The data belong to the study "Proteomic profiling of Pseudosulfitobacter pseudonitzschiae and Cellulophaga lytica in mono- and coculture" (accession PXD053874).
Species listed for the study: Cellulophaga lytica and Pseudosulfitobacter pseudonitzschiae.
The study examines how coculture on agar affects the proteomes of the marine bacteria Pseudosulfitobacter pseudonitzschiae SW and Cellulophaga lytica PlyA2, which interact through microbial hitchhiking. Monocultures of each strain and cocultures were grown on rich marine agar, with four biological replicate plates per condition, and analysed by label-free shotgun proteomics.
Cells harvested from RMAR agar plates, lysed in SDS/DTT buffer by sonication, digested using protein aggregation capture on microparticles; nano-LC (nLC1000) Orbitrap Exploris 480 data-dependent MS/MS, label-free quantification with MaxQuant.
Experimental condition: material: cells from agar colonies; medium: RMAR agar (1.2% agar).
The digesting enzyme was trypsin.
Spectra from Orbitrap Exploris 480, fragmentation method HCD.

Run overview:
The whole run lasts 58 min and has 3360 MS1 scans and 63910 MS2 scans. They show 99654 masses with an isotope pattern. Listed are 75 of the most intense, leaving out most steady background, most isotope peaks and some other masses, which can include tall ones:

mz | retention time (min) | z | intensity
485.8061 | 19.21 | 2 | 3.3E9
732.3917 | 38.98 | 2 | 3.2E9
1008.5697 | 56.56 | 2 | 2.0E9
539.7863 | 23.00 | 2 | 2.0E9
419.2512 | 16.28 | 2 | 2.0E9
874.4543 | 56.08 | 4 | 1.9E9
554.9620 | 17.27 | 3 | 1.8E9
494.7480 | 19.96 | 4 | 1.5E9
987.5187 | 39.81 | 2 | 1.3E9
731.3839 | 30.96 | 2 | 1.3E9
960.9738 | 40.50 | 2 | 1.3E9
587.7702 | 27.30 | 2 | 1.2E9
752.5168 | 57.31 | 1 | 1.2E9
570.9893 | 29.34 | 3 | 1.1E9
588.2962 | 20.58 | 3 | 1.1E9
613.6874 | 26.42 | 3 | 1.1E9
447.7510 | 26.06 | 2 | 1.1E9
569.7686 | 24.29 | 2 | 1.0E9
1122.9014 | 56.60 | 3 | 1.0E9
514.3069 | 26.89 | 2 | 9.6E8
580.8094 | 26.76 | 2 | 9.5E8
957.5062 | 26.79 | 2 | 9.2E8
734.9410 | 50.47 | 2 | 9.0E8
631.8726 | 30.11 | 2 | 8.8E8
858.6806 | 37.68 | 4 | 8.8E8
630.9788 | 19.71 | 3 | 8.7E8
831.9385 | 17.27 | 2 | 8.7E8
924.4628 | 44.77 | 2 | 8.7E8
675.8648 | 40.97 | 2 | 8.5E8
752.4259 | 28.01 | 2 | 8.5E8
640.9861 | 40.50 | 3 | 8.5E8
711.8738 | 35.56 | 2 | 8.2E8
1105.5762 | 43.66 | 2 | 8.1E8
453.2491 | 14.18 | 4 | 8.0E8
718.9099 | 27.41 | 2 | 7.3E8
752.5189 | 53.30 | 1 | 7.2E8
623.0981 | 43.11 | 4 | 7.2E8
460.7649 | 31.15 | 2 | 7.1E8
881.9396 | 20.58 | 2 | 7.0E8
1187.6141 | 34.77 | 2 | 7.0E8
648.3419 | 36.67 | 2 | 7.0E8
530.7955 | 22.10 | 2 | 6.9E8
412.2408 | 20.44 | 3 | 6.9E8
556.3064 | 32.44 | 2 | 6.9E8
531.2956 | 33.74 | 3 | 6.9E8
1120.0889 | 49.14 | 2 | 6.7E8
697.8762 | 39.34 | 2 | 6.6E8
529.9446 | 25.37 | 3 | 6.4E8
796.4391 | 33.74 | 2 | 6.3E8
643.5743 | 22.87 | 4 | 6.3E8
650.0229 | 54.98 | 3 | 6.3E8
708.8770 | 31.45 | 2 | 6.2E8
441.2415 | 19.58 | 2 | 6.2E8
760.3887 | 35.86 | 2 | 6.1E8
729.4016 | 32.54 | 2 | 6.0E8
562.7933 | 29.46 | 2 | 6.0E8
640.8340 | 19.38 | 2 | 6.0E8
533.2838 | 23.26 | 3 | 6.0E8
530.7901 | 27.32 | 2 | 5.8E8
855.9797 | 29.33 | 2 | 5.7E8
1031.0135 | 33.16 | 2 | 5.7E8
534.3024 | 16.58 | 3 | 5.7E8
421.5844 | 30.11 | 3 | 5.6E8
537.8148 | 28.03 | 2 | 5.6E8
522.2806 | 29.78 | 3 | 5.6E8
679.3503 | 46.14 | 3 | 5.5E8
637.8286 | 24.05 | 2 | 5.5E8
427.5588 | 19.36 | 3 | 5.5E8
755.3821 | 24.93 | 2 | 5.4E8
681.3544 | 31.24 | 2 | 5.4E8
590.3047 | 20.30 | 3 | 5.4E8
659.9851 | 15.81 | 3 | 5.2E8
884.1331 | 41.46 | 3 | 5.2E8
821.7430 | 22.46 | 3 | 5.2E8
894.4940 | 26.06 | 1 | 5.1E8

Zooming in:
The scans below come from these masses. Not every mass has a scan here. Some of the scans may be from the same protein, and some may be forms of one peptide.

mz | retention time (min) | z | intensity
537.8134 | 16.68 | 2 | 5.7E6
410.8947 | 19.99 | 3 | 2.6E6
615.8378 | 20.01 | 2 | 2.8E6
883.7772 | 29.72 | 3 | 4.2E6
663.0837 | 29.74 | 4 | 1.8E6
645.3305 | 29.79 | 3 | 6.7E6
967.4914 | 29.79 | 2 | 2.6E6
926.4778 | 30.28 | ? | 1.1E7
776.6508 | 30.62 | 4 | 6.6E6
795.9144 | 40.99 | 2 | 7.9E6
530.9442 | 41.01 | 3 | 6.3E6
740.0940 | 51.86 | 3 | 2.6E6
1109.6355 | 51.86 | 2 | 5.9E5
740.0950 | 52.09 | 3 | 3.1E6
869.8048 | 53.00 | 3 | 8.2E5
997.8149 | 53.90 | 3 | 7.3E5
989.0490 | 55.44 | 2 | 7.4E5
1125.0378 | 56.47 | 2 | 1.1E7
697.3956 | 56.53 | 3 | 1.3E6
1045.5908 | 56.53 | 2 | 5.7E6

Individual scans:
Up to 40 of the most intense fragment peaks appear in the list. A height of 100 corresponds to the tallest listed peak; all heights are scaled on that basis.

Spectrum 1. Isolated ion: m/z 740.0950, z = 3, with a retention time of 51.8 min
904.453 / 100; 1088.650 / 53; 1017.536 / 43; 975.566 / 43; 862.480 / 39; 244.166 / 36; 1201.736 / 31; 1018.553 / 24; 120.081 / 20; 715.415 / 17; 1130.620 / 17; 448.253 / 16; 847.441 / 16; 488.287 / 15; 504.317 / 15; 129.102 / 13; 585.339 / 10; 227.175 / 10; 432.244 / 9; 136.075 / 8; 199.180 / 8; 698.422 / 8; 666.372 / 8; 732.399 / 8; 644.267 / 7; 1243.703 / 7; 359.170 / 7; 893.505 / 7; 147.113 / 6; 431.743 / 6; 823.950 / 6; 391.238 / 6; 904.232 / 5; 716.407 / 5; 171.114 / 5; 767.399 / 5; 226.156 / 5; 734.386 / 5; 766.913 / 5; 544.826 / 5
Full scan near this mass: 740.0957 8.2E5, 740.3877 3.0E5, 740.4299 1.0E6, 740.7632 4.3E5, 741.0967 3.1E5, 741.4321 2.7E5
Assigned peaks:
y1	147.113
y2	244.166
y3	391.238
y4	448.253
y7	732.399
y9	904.453
y10	1017.536
y11	1130.620
y12	1243.703
b4	504.317
b6	715.415
b7	862.480
b7^2	431.743
b8	975.566
b8^2	488.287
b9	1088.650
b9^2	544.826
b10	1201.736
y1-H2O	129.102
y2-H2O	226.156
IG internal	171.114
LL-CO internal	199.180
LL internal	227.175
PNF internal	359.170
PNFLL internal	585.339
PNFLLL internal	698.422
imm(F)	120.081
imm(Y)	136.075
Putative IDs:
  KLVYPNFLLLIGDNGIGFPK: very strong, 99%
Protein: histidine kinase (Celly_3115, F0RDX7)

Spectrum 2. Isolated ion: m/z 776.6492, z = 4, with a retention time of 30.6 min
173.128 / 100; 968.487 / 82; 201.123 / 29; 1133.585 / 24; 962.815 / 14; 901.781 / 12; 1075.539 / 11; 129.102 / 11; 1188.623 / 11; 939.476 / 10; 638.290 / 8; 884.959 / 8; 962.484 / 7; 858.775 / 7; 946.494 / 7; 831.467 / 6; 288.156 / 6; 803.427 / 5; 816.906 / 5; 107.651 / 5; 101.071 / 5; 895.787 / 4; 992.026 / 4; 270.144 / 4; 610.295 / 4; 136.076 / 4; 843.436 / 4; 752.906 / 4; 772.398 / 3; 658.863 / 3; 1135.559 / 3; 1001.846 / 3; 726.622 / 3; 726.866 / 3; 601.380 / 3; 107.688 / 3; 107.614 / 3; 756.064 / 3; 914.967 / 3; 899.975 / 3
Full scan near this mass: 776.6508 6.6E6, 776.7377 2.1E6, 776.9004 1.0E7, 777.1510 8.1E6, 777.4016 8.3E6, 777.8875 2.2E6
Assigned peaks:
y5	601.380
y7	831.467
y8	946.494
y9	1075.539
y10	1188.623
y11^2	658.863
y13^2	752.906
y14^2	803.427
y15^2	884.959
y17^2	992.026
y19^2	1133.585
y19^3	756.064
y22^3	858.775
y23^3	901.781
y24^3	939.476
y25^3	968.487
y25^4	726.622
b2	201.123
b3	288.156
b3-H2O	270.144
a2	173.128
p-NH3^4	772.398
imm(Y)	136.076
y25^4+i	726.866
Putative IDs:
  TVSLEGNHPWTIYTSTKLEDTEKNLAR: very strong, 99%
Protein: histidine kinase (Celly_3115, F0RDX7)

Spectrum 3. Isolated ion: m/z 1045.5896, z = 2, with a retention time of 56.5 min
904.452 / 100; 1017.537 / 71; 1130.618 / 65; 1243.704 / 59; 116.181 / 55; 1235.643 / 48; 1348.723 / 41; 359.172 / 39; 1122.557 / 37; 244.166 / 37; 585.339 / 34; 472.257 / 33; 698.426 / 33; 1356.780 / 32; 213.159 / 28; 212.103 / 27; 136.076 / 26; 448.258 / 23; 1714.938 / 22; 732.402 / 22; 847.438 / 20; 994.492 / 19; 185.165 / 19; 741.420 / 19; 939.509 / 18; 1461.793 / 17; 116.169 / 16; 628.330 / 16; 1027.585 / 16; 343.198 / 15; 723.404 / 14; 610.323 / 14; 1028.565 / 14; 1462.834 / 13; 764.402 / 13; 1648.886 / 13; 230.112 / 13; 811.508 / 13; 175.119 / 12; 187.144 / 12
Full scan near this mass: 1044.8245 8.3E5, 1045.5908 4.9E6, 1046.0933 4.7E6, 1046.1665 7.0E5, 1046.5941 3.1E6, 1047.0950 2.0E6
Against scan 1, this peptide measures about 128.10 Da lighter. Recurring here: scan 1's y2, y4, y7, y9, y10, y11 and y12.
Assigned peaks:
y2	244.166
y4	448.258
y7	732.402
y8	847.438
y9	904.452
y10	1017.537
y11	1130.618
y12	1243.704
y13	1356.780
y16	1714.938
y17^2	939.509
b2	213.159
a2	185.165
PN internal	212.103
PNF internal	359.172
PNFL internal	472.257
PNFLL internal	585.339
PNFLLL internal	698.426
imm(Y)	136.076
Putative IDs:
  LVYPNFLLLIGDNGIGFPK: very strong, 99%
Protein: histidine kinase (Celly_3115, F0RDX7)

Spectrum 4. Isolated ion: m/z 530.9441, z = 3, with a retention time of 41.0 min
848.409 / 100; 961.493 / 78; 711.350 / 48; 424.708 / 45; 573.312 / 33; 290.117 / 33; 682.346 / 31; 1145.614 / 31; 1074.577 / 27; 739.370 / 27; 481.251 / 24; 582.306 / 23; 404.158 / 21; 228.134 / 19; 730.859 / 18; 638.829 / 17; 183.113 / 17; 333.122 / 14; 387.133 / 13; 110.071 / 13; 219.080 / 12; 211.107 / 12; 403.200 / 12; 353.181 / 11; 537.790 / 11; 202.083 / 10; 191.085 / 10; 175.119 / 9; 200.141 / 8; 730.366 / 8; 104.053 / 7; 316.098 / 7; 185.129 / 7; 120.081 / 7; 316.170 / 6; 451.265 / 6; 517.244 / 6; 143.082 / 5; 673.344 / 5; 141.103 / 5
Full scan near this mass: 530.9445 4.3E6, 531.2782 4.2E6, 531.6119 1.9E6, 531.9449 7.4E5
Assigned peaks:
y1	175.119
y3	451.265
y4	582.306
y5	711.350
y6	848.409
y6^2	424.708
y7	961.493
y7^2	481.251
y8	1074.577
y8^2	537.790
y9	1145.614
y9^2	573.312
y10^2	638.829
y11^2	682.346
y12^2	739.370
b2	228.134
b5	517.244
y11-H2O^2	673.344
y12-H2O^2	730.366
y12-NH3^2	730.859
b2-NH3	211.107
a2	200.141
AI internal	185.129
SM-CO internal	191.085
NS internal	202.083
SM internal	219.080
SMA internal	290.117
MAI internal	316.170
NSM internal	333.122
SMAI internal	403.200
NSMA internal	404.158
imm(M)	104.053
imm(H)	110.071
Putative IDs:
  INSMAIIHEMLYR: very strong, 99%
Protein: histidine kinase (Celly_3115, F0RDX7)

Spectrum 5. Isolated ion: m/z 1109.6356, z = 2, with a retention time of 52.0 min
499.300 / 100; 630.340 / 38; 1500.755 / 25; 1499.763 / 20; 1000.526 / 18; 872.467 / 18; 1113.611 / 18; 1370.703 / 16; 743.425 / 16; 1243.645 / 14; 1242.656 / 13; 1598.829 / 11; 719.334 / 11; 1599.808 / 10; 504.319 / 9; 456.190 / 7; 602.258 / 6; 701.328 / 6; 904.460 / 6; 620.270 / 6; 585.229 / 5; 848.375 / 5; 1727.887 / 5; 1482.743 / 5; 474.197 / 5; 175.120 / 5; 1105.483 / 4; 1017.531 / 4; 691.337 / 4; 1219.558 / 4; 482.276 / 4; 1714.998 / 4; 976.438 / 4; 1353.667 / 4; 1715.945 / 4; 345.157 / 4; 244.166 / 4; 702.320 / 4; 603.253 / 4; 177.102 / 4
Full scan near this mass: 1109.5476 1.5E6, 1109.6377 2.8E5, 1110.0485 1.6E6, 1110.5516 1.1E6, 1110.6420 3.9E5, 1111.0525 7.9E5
The same neutral mass as scan 1, at another charge and at about the same time. The peaks in common include that scan's b4, y2, y9 and y10.
Assigned peaks:
y2	244.166
y9	904.460
y10	1017.531
b4	504.319
y10-NH3	1000.526
y11-NH3	1113.611
y14-H2O^2	743.425
Putative IDs:
  KLVYPNFLLLIGDNGIGFPK: weak, 60%
Protein: histidine kinase (Celly_3115, F0RDX7), if the peptide is right
Likely co-fragmented peptide: GFGTEQVEQELQELMPNLR (2+, m/z 1109.55): y1 175.120, y4 499.300, b6 620.270, y5 630.340, b7 719.334, b8 848.375, y7 872.467, b9 976.438, b10 1105.483, y10 1242.656, y11 1370.703, y13 1598.829

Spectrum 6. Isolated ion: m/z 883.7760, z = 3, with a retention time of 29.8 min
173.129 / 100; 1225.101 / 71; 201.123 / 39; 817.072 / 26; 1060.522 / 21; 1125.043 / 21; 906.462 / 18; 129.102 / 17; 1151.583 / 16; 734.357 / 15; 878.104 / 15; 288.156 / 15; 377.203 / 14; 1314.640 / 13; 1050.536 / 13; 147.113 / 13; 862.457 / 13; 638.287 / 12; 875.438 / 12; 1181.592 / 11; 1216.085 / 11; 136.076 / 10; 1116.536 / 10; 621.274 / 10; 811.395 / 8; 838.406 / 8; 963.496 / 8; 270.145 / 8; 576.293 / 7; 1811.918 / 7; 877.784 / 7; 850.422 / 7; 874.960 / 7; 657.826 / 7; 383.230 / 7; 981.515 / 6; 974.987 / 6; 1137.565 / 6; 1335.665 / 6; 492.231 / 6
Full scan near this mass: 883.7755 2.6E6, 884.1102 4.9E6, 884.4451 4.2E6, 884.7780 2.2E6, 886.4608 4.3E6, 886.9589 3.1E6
Relative to scan 2, this peptide measures about 454.26 Da lighter. Shared peaks include scan 2's b2 and b3. Moved by the same mass: that scan's y5 to 147.113 (y1 here), y7 to 377.203 (y3 here), y8 to 492.231 (y4 here), y9 to 621.274 (y5 here), y10 to 734.357 (y6 here).
Assigned peaks:
y1	147.113
y3	377.203
y4	492.231
y5	621.274
y6	734.357
y7	862.457
y8	963.496
y9	1050.536
y10	1151.583
y10^2	576.293
y11	1314.640
y11^2	657.826
y15	1811.918
y15^2	906.462
y16^2	974.987
y18^2	1060.522
y19^2	1125.043
y20^2	1181.592
y21^2	1225.101
y21^3	817.072
b2	201.123
b3	288.156
b8	838.406
b12	1335.665
y1-H2O	129.102
y19-NH3^2	1116.536
y21-H2O^2	1216.085
b3-H2O	270.145
b4-H2O	383.230
a2	173.129
p-NH3^3	878.104
imm(Y)	136.076
Putative IDs:
  TVSLEGNHPWTIYTSTKLEDTEK: very strong, 99%
Protein: histidine kinase (Celly_3115, F0RDX7)

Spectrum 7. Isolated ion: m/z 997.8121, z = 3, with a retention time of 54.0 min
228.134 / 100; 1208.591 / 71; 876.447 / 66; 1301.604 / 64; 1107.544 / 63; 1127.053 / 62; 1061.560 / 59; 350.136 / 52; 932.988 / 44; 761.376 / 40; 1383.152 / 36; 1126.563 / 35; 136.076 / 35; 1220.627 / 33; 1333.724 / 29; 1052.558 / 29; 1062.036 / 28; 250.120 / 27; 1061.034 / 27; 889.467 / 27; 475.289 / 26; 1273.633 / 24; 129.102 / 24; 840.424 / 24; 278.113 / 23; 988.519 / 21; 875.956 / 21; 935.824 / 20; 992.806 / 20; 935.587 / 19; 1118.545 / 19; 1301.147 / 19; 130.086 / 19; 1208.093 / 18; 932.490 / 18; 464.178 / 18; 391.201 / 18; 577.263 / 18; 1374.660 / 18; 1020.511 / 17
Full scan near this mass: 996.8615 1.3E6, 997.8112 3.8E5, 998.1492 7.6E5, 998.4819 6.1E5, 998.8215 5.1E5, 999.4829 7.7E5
Assigned peaks:
y4	475.289
y7	761.376
y8	889.467
y9	1020.511
y10	1107.544
y11	1220.627
y12	1333.724
y15^2	840.424
y16^2	875.956
y17^2	932.490
y19^2	1061.034
y20^2	1126.563
y21^2	1208.093
y23^2	1301.147
b2	228.134
b3	391.201
b5	577.263
y1-H2O	129.102
y1-NH3	130.086
NY-CO internal	250.120
NY internal	278.113
YGE internal	350.136
NYGE internal	464.178
imm(Y)	136.076
Putative IDs:
  INYGEYMEQLANTMLISMKGNDTNIK: very strong, 99%
Protein: histidine kinase (Celly_3115, F0RDX7)

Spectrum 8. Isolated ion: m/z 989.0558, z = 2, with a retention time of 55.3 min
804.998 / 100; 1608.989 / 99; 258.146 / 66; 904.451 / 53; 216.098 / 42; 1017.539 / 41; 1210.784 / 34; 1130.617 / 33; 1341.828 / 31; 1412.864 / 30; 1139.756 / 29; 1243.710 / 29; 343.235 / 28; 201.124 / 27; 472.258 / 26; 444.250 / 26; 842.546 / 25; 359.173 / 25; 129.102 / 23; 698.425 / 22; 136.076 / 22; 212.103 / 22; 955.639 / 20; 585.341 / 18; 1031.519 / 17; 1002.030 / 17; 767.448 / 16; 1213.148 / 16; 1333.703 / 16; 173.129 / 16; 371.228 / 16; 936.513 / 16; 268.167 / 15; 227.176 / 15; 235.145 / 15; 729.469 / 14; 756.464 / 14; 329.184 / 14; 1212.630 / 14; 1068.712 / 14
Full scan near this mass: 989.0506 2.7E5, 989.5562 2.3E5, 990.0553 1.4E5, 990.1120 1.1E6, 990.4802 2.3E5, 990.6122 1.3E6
Relative to scan 3, this peptide measures about 113.07 Da lighter. The peaks in common include that scan's y9, y10, y11 and y12.
Assigned peaks:
y9	904.451
y10	1017.539
y11	1130.617
y12	1243.710
y1-H2O	129.102
a2	235.145
imm(Y)	136.076
Putative IDs:
  VYPNFLLLIGDNGIGFPK: weak, 60%
Protein: histidine kinase (Celly_3115, F0RDX7), if the peptide is right

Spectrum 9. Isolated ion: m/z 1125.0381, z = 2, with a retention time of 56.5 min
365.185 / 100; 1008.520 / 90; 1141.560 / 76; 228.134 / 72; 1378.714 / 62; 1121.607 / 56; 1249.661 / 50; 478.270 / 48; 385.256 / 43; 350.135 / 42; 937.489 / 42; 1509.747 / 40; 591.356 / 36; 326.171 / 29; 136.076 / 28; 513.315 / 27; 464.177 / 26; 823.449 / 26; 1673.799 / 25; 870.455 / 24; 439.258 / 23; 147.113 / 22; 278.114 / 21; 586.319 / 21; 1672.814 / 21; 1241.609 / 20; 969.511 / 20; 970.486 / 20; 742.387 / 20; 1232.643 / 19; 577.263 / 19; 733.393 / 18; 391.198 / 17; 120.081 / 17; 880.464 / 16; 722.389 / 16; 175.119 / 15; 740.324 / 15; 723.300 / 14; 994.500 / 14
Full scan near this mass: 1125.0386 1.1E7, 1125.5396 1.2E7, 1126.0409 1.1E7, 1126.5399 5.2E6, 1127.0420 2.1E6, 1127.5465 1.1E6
Compared with scan 7, the neutral mass is about 742.35 Da lighter. Recurring here: that scan's b2, b3 and b5. Shifted by that mass: scan 7's y8 to 147.113 (y1 here), y10 to 365.185 (y3 here), y11 to 478.270 (y4 here), y12 to 591.356 (y5 here).
Assigned peaks:
y1	147.113
y3	365.185
y4	478.270
y5	591.356
y6	722.389
y7	823.449
y8	937.489
y9	1008.520
y10	1121.607
y11	1249.661
y12	1378.714
y13	1509.747
y14	1672.814
b2	228.134
b3	391.198
b5	577.263
b6	740.324
y11-NH3	1232.643
b6-NH3	723.300
NY internal	278.114
YGE internal	350.135
NYGE internal	464.177
imm(Y)	136.076
Putative IDs:
  INYGEYMEQLANTMLISMK: very strong, 99%
Protein: histidine kinase (Celly_3115, F0RDX7)
Likely co-fragmented peptide: DPLIFFFNPDALDYDSDFVGDVQNDGAPIR (3+, m/z 1124.86): y1 175.119, b3 326.171, y3 385.256, b4 439.258, y5 513.315, b5 586.319, b6 733.393, y7 742.387, b7 880.464, y9 969.511, b8 994.500, y11 1141.560

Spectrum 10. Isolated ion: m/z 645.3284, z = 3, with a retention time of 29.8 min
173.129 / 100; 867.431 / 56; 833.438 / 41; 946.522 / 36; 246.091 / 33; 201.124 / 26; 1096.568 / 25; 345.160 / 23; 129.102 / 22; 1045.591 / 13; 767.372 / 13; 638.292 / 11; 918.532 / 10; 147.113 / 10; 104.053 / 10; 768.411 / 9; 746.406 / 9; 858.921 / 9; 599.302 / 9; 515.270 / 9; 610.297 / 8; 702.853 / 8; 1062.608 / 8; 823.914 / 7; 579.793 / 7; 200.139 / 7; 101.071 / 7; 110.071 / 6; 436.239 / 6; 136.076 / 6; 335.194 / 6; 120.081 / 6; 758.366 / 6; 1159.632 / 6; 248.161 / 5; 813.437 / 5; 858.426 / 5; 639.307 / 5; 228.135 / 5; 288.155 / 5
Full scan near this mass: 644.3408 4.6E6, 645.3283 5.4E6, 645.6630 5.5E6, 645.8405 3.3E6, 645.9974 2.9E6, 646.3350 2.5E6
Compared with scan 6, the neutral mass is about 715.34 Da lighter. Shared peaks include scan 6's b2, b3 and y1. Moved by the same mass, divided by the ion's charge: that scan's y9 to 335.194 (y3 here), y10 to 436.239 (y4 here), y11 to 599.302 (y5 here), y15 to 1096.568 (y9 here), y18^2 to 702.853 (y12^2 here).
Assigned peaks:
y1	147.113
y2	248.161
y3	335.194
y4	436.239
y5	599.302
y7	813.437
y9	1096.568
y12^2	702.853
y13^2	767.372
y14^2	823.914
y15^2	867.431
b2	201.124
b3	288.155
y1-H2O	129.102
y13-H2O^2	758.366
y15-H2O^2	858.426
y15-NH3^2	858.921
a2	173.129
imm(H)	110.071
imm(Y)	136.076
Putative IDs:
  TVSLEGNHPWTIYTSTK: very strong, 99%
Protein: histidine kinase (Celly_3115, F0RDX7)
Likely co-fragmented peptide: MNVLSSNGLDIK (2+, m/z 645.84): b2 246.091, b3 345.160, y7 746.406, y8 833.438, y9 946.522, y10 1045.591, y11 1159.632

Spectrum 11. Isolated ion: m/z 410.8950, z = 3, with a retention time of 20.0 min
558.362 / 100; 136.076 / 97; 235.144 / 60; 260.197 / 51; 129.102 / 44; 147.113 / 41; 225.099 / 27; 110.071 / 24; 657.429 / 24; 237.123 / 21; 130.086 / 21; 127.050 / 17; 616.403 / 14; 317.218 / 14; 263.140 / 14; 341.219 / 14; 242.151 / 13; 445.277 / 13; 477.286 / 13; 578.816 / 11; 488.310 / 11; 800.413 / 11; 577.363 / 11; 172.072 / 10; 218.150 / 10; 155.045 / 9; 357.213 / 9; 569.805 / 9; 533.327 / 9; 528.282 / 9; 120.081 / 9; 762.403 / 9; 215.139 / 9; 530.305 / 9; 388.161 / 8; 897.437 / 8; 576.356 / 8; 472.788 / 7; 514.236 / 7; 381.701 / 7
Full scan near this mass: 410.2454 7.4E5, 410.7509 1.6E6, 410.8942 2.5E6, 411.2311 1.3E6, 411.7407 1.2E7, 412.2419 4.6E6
Assigned peaks:
y1	147.113
y2	260.197
y4	488.310
y5	616.403
y8^2	472.788
y9^2	530.305
b2	172.072
y1-H2O	129.102
y1-NH3	130.086
y3-H2O	357.213
y10-NH3^2	578.816
b2-NH3	155.045
Putative IDs:
  GNDTNIKLDIK: very strong, 99%
Protein: histidine kinase (Celly_3115, F0RDX7)

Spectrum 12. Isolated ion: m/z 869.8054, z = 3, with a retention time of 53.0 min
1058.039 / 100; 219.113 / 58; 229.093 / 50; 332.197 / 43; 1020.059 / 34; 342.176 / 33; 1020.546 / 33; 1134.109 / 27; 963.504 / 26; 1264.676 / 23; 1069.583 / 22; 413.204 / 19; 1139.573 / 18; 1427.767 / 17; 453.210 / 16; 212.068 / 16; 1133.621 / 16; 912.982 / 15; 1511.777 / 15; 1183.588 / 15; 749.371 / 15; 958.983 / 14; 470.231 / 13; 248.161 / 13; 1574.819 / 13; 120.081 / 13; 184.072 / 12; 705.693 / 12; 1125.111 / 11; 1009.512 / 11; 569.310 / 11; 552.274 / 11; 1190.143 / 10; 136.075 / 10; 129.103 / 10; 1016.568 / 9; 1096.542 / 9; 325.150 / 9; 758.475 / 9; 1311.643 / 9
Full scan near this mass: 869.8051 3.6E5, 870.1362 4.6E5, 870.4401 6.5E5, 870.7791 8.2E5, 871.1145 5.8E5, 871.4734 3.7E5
Assigned peaks:
y2	248.161
y6	749.371
y8	1009.512
y9	1096.542
y10	1183.588
y11	1311.643
y13	1511.777
y16^2	912.982
y17^2	963.504
y18^2	1020.059
y19^2	1069.583
y20^2	1133.621
y21^2	1190.143
b2	229.093
b3	342.176
b4	470.231
b5	569.310
y1-H2O	129.103
y20-NH3^2	1125.111
b2-NH3	212.068
b3-NH3	325.150
b4-NH3	453.210
b5-NH3	552.274
imm(F)	120.081
Putative IDs:
  NNLQVITSLLSLQSSFIKDEETK: very strong, 99%
Protein: histidine kinase (Celly_3115, F0RDX7)
Likely co-fragmented peptide: FALYPTVDGAFYTFEELQEKIK (3+, m/z 870.44): b2 219.113, b3 332.197, y6 758.475, y8 1016.568, y10 1264.676, y12 1574.819

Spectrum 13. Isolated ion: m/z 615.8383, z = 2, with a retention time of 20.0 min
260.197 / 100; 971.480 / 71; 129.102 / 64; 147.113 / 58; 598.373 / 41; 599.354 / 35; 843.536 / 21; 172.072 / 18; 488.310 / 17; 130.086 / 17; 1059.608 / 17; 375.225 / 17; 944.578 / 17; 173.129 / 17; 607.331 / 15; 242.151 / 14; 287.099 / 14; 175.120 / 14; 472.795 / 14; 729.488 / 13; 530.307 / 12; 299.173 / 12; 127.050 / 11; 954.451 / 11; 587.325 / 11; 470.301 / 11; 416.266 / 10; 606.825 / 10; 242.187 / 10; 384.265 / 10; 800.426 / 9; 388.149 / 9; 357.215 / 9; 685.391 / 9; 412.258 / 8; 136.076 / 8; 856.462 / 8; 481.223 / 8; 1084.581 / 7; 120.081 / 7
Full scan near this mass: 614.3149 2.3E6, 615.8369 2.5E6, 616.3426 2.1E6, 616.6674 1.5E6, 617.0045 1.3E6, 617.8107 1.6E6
Same neutral mass as scan 11, at another charge and at about the same time. The peaks in common include scan 11's b2, y1, y2, y4, y8^2 and y9^2.
Assigned peaks:
y1	147.113
y2	260.197
y3	375.225
y4	488.310
y6	729.488
y7	843.536
y8	944.578
y8^2	472.795
y9	1059.608
y9^2	530.307
y10^2	587.325
b2	172.072
b3	287.099
b4	388.149
b8	856.462
b9	971.480
b10	1084.581
y1-H2O	129.102
y1-NH3	130.086
y2-H2O	242.187
y3-H2O	357.215
y4-H2O	470.301
b9-NH3	954.451
p-NH3^2	607.331
Putative IDs:
  GNDTNIKLDIK: very strong, 99%
Protein: histidine kinase (Celly_3115, F0RDX7)

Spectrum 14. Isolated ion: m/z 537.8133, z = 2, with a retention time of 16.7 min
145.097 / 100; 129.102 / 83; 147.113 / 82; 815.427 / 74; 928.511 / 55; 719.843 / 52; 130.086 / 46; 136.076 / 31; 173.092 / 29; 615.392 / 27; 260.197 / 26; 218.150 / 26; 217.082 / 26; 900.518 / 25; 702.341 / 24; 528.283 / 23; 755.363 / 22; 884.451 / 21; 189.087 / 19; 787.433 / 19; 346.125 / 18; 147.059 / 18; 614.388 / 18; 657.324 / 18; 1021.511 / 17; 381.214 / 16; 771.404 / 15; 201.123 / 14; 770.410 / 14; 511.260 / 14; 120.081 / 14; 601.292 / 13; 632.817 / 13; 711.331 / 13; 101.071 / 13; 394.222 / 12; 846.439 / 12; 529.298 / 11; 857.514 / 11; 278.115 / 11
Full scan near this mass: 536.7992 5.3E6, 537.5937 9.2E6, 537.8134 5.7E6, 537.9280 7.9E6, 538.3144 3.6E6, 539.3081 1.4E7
Assigned peaks:
y1	147.113
y2	260.197
b2	201.123
b5	601.292
b6	702.341
b7	815.427
b8	928.511
y1-H2O	129.102
y1-NH3	130.086
a7	787.433
a8	900.518
p-NH3^2	529.298
Putative IDs:
  LSERDTLLK: very strong, 99%
Protein: histidine kinase (Celly_3115, F0RDX7)

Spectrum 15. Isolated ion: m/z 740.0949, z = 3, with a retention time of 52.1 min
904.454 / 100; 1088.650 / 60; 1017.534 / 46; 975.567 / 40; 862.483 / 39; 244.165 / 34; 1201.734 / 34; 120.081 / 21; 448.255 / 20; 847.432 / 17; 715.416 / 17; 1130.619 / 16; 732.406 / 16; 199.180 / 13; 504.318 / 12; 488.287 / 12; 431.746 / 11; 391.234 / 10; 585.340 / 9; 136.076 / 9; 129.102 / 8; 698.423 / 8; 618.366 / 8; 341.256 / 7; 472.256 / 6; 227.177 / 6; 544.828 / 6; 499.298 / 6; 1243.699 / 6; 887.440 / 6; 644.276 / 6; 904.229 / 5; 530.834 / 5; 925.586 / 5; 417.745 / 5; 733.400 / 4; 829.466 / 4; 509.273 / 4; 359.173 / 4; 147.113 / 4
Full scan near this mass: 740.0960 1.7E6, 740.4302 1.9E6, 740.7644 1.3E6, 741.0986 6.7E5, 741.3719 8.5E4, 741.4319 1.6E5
The same precursor as scan 1 and at about the same time. Shared peaks include scan 1's y2, y3, y4, y7, y9, y10, y11 and y12.
Assigned peaks:
y1	147.113
y2	244.165
y3	391.234
y4	448.255
y6	618.366
y7	732.406
y8	847.432
y9	904.454
y10	1017.534
y10^2	509.273
y11	1130.619
y12	1243.699
b3	341.256
b4	504.318
b6	715.416
b7	862.483
b7^2	431.746
b8	975.567
b8^2	488.287
b9	1088.650
b9^2	544.828
b10	1201.734
b15^2	829.466
y1-H2O	129.102
LL-CO internal	199.180
LL internal	227.177
PNF internal	359.173
PNFL internal	472.256
PNFLL internal	585.340
PNFLLL internal	698.423
imm(F)	120.081
imm(Y)	136.076
Putative IDs:
  KLVYPNFLLLIGDNGIGFPK: very strong, 99%
Protein: histidine kinase (Celly_3115, F0RDX7)

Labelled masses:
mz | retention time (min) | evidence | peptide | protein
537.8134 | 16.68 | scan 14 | LSERDTLLK | histidine kinase (F0RDX7)
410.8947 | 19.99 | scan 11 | GNDTNIKLDIK | histidine kinase (F0RDX7)
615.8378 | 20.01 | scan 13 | GNDTNIKLDIK | histidine kinase (F0RDX7)
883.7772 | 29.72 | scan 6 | TVSLEGNHPWTIYTSTKLEDTEK | histidine kinase (F0RDX7)
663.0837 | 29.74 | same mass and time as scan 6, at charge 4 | TVSLEGNHPWTIYTSTKLEDTEK | histidine kinase (F0RDX7)
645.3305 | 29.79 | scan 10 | TVSLEGNHPWTIYTSTK | histidine kinase (F0RDX7)
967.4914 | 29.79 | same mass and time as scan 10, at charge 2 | TVSLEGNHPWTIYTSTK | histidine kinase (F0RDX7)
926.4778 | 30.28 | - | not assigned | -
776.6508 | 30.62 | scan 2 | TVSLEGNHPWTIYTSTKLEDTEKNLAR | histidine kinase (F0RDX7)
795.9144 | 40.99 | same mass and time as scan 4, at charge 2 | INSMAIIHEMLYR | histidine kinase (F0RDX7)
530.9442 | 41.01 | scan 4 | INSMAIIHEMLYR | histidine kinase (F0RDX7)
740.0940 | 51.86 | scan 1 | KLVYPNFLLLIGDNGIGFPK | histidine kinase (F0RDX7)
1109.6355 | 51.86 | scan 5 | KLVYPNFLLLIGDNGIGFPK (uncertain) | histidine kinase (F0RDX7), if the peptide is right
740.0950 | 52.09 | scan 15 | KLVYPNFLLLIGDNGIGFPK | histidine kinase (F0RDX7)
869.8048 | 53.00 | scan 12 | NNLQVITSLLSLQSSFIKDEETK | histidine kinase (F0RDX7)
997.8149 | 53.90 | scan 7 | INYGEYMEQLANTMLISMKGNDTNIK | histidine kinase (F0RDX7)
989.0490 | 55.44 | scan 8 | VYPNFLLLIGDNGIGFPK (uncertain) | histidine kinase (F0RDX7), if the peptide is right
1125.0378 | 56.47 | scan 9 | INYGEYMEQLANTMLISMK | histidine kinase (F0RDX7)
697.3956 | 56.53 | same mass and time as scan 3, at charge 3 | LVYPNFLLLIGDNGIGFPK | histidine kinase (F0RDX7)
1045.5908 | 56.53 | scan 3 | LVYPNFLLLIGDNGIGFPK | histidine kinase (F0RDX7)

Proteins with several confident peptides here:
- Scans 1, 2, 3, 4, 6, 7, 9, 10, 11, 12, 13, 14 and 15: 11 peptides of histidine kinase (Celly_3115, F0RDX7). These scans cover residues 242-268, 312-320, 328-350, 360-372, 379-408 and 452-471 of its 519 residues. Scans 5 and 8 may belong here too.